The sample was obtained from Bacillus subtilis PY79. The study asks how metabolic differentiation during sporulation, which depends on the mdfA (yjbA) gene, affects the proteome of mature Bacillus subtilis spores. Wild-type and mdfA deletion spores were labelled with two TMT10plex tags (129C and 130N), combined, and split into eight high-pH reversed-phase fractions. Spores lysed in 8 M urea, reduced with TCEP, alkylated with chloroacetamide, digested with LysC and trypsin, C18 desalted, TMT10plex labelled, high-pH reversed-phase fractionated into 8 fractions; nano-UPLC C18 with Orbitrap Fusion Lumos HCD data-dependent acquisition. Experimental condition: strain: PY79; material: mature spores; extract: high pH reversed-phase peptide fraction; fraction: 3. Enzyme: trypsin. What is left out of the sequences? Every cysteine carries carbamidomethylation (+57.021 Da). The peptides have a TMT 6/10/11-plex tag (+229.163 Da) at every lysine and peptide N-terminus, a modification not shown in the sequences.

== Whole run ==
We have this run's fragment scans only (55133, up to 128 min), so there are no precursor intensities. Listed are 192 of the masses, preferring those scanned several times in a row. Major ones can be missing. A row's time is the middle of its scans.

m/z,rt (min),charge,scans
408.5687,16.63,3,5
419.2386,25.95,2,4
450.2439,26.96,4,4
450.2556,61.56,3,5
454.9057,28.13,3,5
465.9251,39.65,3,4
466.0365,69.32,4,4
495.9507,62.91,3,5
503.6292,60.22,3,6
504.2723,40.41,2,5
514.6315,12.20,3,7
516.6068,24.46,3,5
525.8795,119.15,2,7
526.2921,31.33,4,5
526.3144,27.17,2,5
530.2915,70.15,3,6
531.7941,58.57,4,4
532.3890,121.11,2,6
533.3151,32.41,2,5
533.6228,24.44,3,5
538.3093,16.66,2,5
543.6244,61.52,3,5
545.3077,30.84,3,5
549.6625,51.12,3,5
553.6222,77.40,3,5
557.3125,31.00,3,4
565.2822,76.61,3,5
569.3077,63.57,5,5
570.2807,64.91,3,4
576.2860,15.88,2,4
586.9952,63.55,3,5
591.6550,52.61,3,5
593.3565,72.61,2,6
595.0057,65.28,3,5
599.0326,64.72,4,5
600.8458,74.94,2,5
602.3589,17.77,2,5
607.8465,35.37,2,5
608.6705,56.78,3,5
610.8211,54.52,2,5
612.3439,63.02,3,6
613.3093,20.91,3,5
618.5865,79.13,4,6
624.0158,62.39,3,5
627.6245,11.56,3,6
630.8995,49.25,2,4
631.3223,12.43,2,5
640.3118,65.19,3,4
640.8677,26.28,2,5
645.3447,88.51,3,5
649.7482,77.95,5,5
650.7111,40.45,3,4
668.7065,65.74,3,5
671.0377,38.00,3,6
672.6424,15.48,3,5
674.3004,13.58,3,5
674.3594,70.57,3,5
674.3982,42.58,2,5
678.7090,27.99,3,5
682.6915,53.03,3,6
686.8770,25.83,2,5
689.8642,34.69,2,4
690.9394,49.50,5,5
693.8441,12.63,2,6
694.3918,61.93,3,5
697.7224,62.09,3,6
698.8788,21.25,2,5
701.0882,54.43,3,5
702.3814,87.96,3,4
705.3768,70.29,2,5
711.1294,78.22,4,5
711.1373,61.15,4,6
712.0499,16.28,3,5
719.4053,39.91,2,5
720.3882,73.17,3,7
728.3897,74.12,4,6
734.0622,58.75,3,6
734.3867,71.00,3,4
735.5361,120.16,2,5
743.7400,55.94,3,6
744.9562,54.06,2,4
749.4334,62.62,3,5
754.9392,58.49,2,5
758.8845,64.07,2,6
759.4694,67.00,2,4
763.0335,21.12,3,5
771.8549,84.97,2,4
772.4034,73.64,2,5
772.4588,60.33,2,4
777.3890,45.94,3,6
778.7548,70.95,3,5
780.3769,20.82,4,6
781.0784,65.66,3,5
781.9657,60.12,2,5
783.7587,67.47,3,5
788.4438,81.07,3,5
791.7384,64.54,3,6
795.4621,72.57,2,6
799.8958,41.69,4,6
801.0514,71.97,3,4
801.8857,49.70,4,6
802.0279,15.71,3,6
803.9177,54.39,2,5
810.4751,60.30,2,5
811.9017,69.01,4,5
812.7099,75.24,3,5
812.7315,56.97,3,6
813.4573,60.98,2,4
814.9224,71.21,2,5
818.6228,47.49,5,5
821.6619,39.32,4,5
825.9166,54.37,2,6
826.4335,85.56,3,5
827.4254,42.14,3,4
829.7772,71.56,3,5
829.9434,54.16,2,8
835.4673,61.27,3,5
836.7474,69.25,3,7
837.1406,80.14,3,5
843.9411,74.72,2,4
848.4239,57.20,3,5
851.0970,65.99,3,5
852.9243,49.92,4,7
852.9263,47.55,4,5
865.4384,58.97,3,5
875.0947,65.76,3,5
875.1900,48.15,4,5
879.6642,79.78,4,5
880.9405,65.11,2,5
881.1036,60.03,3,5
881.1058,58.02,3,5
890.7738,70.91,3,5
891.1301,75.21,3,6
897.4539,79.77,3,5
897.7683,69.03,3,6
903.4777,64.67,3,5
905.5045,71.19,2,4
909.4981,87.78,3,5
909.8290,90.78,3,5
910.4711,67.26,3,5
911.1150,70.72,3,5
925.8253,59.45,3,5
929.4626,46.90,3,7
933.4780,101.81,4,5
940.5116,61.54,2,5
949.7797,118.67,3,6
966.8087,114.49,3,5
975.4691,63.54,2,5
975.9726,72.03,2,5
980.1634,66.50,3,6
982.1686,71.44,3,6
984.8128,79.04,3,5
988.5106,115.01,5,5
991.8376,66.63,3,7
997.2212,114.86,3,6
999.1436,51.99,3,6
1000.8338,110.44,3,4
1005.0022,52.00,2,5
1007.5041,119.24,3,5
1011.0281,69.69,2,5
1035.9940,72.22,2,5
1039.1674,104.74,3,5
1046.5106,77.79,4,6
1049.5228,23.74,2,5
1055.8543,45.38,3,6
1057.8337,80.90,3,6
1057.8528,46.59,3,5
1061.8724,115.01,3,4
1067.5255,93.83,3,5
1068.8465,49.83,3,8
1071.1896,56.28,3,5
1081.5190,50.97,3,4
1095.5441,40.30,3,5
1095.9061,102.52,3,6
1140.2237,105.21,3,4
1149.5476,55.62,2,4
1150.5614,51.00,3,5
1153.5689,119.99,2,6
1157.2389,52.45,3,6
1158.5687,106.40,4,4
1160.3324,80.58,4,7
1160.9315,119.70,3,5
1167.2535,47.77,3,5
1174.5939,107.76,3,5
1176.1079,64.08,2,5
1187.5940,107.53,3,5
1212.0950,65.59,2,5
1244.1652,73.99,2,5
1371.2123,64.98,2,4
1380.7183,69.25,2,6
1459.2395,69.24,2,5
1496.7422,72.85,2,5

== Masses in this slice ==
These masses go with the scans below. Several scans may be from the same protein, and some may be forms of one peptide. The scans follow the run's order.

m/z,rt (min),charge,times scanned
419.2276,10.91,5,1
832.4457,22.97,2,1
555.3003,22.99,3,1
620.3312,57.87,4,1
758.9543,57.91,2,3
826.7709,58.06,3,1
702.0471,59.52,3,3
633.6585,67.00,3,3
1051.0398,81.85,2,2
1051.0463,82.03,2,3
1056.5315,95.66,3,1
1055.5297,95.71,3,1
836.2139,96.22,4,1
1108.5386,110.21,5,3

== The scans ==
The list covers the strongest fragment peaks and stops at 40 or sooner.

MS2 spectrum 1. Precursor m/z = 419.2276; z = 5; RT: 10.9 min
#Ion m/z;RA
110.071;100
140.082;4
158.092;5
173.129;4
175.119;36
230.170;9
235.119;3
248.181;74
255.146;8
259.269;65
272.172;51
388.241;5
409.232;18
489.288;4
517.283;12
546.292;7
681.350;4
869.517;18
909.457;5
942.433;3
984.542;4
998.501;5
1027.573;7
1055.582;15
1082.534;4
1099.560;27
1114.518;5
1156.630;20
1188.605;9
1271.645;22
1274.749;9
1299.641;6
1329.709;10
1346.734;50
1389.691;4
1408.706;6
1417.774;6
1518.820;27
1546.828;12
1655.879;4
Ranked matches: unidentified

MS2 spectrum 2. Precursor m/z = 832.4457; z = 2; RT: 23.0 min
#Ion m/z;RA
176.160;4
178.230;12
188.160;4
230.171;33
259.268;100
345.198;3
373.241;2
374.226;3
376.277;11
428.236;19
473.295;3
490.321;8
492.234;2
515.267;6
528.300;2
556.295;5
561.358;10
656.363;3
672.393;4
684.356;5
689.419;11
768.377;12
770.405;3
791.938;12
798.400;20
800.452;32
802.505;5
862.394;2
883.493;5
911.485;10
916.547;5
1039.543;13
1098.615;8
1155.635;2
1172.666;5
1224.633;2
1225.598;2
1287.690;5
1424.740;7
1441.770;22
Ranked matches:
  M(ox)DQQNIQANK, 0.99
Ion assignments:
230.171  intact tag
376.277  y1
428.236  b2-CH4SO
473.295  y2-NH3
490.321  y2
492.234  b2
556.295  b3-CH4SO
561.358  y3
672.393  y4-NH3
684.356  b4-CH4SO
689.419  y4
798.400  b5-CH4SO
800.452  precursor-CH4SO^2
802.505  y5
862.394  b5
911.485  b6-CH4SO
916.547  y6
1039.543  b7-CH4SO
1155.635  y8-NH3
1172.666  y8
1287.690  y9

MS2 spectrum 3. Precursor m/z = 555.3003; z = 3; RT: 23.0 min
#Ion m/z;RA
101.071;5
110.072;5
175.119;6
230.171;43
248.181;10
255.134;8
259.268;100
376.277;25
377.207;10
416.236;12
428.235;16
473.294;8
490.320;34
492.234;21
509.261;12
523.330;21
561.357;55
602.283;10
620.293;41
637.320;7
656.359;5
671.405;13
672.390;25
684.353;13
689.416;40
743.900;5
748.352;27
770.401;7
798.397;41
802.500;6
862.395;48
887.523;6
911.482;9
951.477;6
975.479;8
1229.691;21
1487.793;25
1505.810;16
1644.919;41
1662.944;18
Same neutral mass as scan 2, at another charge and at about the same time. The peaks in common include that scan's b2, b5, y1, y2, y3, y4 and y5.
Ranked matches:
  M(ox)DQQNIQANK, 0.99
Ion assignments:
101.071  imm(Q)
230.171  intact tag
376.277  y1
377.207  b1
428.235  b2-CH4SO
473.294  y2-NH3
490.320  y2
492.234  b2
561.357  y3
602.283  b3-H2O
620.293  b3
671.405  y4-H2O
672.390  y4-NH3
684.353  b4-CH4SO
689.416  y4
748.352  b4
798.397  b5-CH4SO
802.500  y5
862.395  b5
911.482  b6-CH4SO
975.479  b6

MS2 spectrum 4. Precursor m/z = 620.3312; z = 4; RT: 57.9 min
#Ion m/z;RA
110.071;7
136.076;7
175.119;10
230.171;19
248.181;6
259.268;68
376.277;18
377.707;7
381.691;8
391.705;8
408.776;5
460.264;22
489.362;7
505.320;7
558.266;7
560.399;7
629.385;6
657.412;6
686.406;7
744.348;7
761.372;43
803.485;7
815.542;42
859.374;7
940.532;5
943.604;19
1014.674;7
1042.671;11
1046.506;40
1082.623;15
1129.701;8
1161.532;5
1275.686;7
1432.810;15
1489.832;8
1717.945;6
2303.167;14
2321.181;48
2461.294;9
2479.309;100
Ranked matches:
  IKDQVSTSN(deam)GLDWDRER, 0.99
Ion assignments:
175.119  y1
230.171  intact tag
460.264  y3
558.266  y4-NH3
744.348  y5-NH3
761.372  y5
815.542  b3
859.374  y6-NH3
943.604  b4
1014.674  a5
1042.671  b5
1046.506  y8
1129.701  b6
1161.532  y9
1432.810  b9
1489.832  b10
1717.945  b12

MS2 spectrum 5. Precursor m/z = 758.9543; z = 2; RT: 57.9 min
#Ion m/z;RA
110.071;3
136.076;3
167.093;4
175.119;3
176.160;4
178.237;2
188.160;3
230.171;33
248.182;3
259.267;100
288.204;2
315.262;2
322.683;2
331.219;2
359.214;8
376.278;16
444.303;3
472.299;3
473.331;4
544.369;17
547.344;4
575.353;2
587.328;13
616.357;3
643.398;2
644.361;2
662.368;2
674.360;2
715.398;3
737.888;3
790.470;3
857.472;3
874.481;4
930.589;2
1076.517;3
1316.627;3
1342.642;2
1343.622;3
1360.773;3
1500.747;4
Ranked matches:
  EIN(deam)SISVPAK, 0.99
Ion assignments:
230.171  intact tag
331.219  a1
359.214  b1
376.278  y1
444.303  a2
472.299  b2
544.369  y3
587.328  b3
674.360  b4
874.481  b6
930.589  y7

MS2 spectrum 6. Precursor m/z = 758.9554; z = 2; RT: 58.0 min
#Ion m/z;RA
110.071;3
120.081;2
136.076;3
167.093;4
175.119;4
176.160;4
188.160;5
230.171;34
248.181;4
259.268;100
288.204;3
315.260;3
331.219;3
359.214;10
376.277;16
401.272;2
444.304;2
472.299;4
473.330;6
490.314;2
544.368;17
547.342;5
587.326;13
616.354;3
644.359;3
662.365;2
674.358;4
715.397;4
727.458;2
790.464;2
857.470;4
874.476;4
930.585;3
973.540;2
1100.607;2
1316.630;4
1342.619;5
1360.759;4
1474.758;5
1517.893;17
The same precursor as scan 5 and at about the same time. Shared peaks include scan 5's b1, b2, b3, b4, b6, y1, y3 and y7.
Ranked matches:
  EIN(deam)SISVPAK, 0.98
Ion assignments:
230.171  intact tag
331.219  a1
359.214  b1
376.277  y1
444.304  a2
472.299  b2
544.368  y3
587.326  b3
674.358  b4
874.476  b6
930.585  y7
973.540  b7

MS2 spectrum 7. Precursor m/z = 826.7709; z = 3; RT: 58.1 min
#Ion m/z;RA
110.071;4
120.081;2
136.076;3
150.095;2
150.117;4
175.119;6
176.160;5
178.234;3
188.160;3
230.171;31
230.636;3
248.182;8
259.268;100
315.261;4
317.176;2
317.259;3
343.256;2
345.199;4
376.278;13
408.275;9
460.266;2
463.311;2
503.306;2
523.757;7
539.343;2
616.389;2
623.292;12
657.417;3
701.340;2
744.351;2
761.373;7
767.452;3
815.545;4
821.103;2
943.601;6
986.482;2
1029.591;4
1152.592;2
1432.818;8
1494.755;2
Same neutral mass as scan 4, at another charge and at about the same time. The peaks in common include that scan's b3, b4, b9, y1, y3 and y5.
Ranked matches:
  IKDQVSTSN(deam)GLDWDRER, 0.85
  other, 0.15
Ion assignments:
175.119  y1
230.171  intact tag
230.636  y3^2
315.261  a1
343.256  b1
408.275  b3^2
460.266  y3
523.757  y8^2
744.351  y5-NH3
761.373  y5
815.545  b3
821.103  precursor-NH3^3
943.601  b4
1152.592  b16^2
1432.818  b9

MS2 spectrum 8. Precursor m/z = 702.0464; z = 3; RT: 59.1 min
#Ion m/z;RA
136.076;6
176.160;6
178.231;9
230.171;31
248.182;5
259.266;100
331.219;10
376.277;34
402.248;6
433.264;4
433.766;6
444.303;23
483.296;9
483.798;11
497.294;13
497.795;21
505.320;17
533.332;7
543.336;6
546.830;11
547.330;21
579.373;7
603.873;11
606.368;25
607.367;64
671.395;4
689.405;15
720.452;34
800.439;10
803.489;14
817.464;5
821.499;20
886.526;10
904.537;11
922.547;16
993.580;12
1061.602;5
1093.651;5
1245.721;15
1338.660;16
Ranked matches:
  TLYITTATEQM(ox)TEK, 0.99
Ion assignments:
136.076  imm(Y)
230.171  intact tag
331.219  b1
376.277  y1
444.303  b2
505.320  y2
579.373  a3
606.368  y3
607.367  b3
689.405  y4-CH4SO
720.452  b4
803.489  b5-H2O
817.464  y5-CH4SO
821.499  b5
904.537  b6-H2O
922.547  b6
993.580  b7

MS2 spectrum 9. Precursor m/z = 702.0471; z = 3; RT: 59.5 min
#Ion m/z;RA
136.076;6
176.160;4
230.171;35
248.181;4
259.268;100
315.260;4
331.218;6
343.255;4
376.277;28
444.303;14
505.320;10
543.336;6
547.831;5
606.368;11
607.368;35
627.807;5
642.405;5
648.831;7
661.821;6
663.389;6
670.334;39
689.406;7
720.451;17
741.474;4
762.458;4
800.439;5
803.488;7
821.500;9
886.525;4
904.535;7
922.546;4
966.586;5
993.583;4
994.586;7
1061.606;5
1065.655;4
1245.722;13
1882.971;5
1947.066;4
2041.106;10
The same precursor as scan 8 and at about the same time. Recurring here: that scan's b3, b4, b5, b6, b7, y1, y2 and y3.
Ranked matches:
  TLYITTATEQM(ox)TEK, 0.99
Ion assignments:
136.076  imm(Y)
230.171  intact tag
331.218  b1
376.277  y1
444.303  b2
505.320  y2
606.368  y3
607.368  b3
689.406  y4-CH4SO
720.451  b4
803.488  b5-H2O
821.500  b5
904.535  b6-H2O
922.546  b6
993.583  b7

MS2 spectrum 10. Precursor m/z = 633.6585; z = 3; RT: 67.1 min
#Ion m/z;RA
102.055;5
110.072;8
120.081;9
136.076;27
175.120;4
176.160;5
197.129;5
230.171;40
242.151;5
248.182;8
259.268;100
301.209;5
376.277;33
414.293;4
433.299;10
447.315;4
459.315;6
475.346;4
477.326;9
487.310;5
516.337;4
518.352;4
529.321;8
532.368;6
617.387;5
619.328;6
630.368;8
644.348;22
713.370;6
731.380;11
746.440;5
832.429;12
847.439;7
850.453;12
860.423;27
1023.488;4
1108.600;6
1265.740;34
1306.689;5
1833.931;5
Ranked matches: none found

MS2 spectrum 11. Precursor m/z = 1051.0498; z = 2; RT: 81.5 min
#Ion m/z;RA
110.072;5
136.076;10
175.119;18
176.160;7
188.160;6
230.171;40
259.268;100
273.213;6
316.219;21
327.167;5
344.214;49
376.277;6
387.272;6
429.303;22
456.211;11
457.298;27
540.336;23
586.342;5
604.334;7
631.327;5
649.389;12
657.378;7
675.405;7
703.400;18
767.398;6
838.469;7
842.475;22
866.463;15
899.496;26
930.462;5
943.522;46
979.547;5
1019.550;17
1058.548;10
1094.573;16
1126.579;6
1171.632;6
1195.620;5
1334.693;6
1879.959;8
Ranked matches:
  NLM(ox)YYIDTPTQEIVR, 0.99
Ion assignments:
136.076  imm(Y)
175.119  y1
230.171  intact tag
316.219  a1
327.167  internal PTQ
344.214  b1
387.272  y3
429.303  a2
456.211  internal PTQE
457.298  b2
540.336  b3-CH4SO
604.334  b3
703.400  b4-CH4SO
767.398  b4
842.475  y7
866.463  b5-CH4SO
930.462  b5
943.522  y8
979.547  b6-CH4SO
1058.548  y9
1094.573  b7-CH4SO
1171.632  y10
1195.620  b8-CH4SO
1334.693  y11

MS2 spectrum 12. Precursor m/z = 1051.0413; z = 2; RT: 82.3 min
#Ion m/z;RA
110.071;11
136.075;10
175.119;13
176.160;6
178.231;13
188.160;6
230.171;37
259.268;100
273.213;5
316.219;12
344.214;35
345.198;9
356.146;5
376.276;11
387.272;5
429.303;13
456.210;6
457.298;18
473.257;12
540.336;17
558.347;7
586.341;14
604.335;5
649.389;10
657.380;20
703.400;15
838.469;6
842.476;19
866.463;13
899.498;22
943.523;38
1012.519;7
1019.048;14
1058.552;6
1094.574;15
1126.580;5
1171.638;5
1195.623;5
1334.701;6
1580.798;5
The same precursor as scan 11. Shared peaks include scan 11's b3, y1, y3, y7, y8, y9, y10 and y11.
Ranked matches:
  NLM(ox)YYIDTPTQEIVR, 0.99
Ion assignments:
136.075  imm(Y)
175.119  y1
230.171  intact tag
316.219  a1
344.214  b1
387.272  y3
429.303  a2
456.210  internal PTQE
457.298  b2
540.336  b3-CH4SO
604.335  b3
703.400  b4-CH4SO
842.476  y7
866.463  b5-CH4SO
943.523  y8
1019.048  precursor-CH4SO^2
1058.552  y9
1094.574  b7-CH4SO
1171.638  y10
1195.623  b8-CH4SO
1334.701  y11
1580.798  y13-CH4SO

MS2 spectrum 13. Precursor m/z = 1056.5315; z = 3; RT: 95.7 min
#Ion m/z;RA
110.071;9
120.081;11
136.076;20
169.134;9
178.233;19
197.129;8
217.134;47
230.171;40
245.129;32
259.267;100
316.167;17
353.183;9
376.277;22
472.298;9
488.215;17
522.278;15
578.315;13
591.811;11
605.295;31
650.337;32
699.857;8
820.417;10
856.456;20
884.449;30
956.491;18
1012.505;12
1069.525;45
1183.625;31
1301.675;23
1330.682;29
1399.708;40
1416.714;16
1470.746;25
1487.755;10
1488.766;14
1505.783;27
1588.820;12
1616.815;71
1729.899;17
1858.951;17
Ranked matches:
  YEQPHAGGLFSAQLETGGYQPVPFAGDV via the M+3 peak, 0.75
  YEQPHAGGLFSAQ(deam)LETGGYQPVPFAGDV via the M+2 peak, 0.15
Ion assignments (best match):
110.071  imm(H)
120.081  imm(F)
136.076  imm(Y)
230.171  intact tag
316.167  internal PFA
488.215  internal PFAGD
522.278  b2
591.811  b9^2
605.295  y6
650.337  b3
699.857  b11-H2O^2
856.456  a5
884.449  b5
1012.505  b7
1069.525  b8
1416.714  b11
1487.755  b12
1488.766  b12 M+1

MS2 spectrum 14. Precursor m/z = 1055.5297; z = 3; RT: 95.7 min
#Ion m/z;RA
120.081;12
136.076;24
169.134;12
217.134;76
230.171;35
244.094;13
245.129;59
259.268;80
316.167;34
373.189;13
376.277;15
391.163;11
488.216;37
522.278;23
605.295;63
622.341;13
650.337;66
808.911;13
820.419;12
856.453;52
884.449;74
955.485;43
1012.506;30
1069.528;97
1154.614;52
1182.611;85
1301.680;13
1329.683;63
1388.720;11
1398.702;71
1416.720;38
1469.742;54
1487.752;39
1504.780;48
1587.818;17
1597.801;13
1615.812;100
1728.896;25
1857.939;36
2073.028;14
Ranked matches:
  YEQPHAGGLFSAQLETGGYQPVPFAGDV, 0.90
Ion assignments:
120.081  imm(F)
136.076  imm(Y)
217.134  internal PF-CO
230.171  intact tag
244.094  internal AGD
245.129  internal PF
316.167  internal PFA
373.189  internal PFAG
391.163  internal FAGD
488.216  internal PFAGD
522.278  b2
605.295  y6
622.341  a3
650.337  b3
856.453  a5
884.449  b5
955.485  b6
1012.506  b7
1069.528  b8
1154.614  a9
1182.611  b9
1301.680  a10
1329.683  b10
1388.720  a11
1398.702  b11-H2O
1416.720  b11
1469.742  b12-H2O
1487.752  b12
1587.818  a13
1597.801  b13-H2O
1615.812  b13
1728.896  b14
1857.939  b15
2073.028  b18

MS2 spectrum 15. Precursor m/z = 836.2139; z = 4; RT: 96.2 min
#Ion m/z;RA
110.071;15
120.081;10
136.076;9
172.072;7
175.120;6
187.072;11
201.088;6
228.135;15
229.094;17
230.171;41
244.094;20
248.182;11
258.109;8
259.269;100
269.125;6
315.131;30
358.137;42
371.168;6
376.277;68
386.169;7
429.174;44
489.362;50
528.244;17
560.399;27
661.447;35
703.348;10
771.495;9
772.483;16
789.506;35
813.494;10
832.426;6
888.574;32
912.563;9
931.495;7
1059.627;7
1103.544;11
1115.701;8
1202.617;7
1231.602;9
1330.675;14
Ranked matches: unidentified

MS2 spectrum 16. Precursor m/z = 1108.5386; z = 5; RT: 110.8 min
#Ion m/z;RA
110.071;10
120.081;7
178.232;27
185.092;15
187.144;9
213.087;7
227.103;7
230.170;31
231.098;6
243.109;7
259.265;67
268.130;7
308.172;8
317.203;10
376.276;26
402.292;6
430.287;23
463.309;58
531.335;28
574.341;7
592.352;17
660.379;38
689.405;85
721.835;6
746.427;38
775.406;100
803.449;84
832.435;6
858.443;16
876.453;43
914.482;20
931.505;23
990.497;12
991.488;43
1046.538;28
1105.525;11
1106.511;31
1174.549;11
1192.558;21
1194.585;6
Ranked matches: no confident match

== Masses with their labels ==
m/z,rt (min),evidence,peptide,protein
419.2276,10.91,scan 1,no label,-
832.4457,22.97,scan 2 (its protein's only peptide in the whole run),M(ox)DQQNIQANK,ybfF (rests on one peptide)
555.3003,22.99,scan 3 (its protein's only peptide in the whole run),M(ox)DQQNIQANK,ybfF (rests on one peptide)
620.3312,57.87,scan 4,IKDQVSTSN(deam)GLDWDRER,yvrE
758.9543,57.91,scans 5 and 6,EIN(deam)SISVPAK,yvrE
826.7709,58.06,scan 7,IKDQVSTSN(deam)GLDWDRER,yvrE
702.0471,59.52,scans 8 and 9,TLYITTATEQM(ox)TEK,yvrE
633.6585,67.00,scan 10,no label,-
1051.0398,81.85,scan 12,NLM(ox)YYIDTPTQEIVR,yvrE
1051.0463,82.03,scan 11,NLM(ox)YYIDTPTQEIVR,yvrE
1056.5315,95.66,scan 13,YEQPHAGGLFSAQLETGGYQPVPFAGDV via the M+3 peak (uncertain),yvrE
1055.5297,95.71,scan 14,YEQPHAGGLFSAQLETGGYQPVPFAGDV,yvrE
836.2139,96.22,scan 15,no label,-
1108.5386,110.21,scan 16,no label,-

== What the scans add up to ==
- Scans 4, 5, 6, 7, 8, 9, 11, 12, 13 and 14: 5 peptides of Putative sugar lactone lactonase YvrE (yvrE, O34940). These scans cover residues 138-169, 226-235, 249-262 and 265-292 of its 292 residues.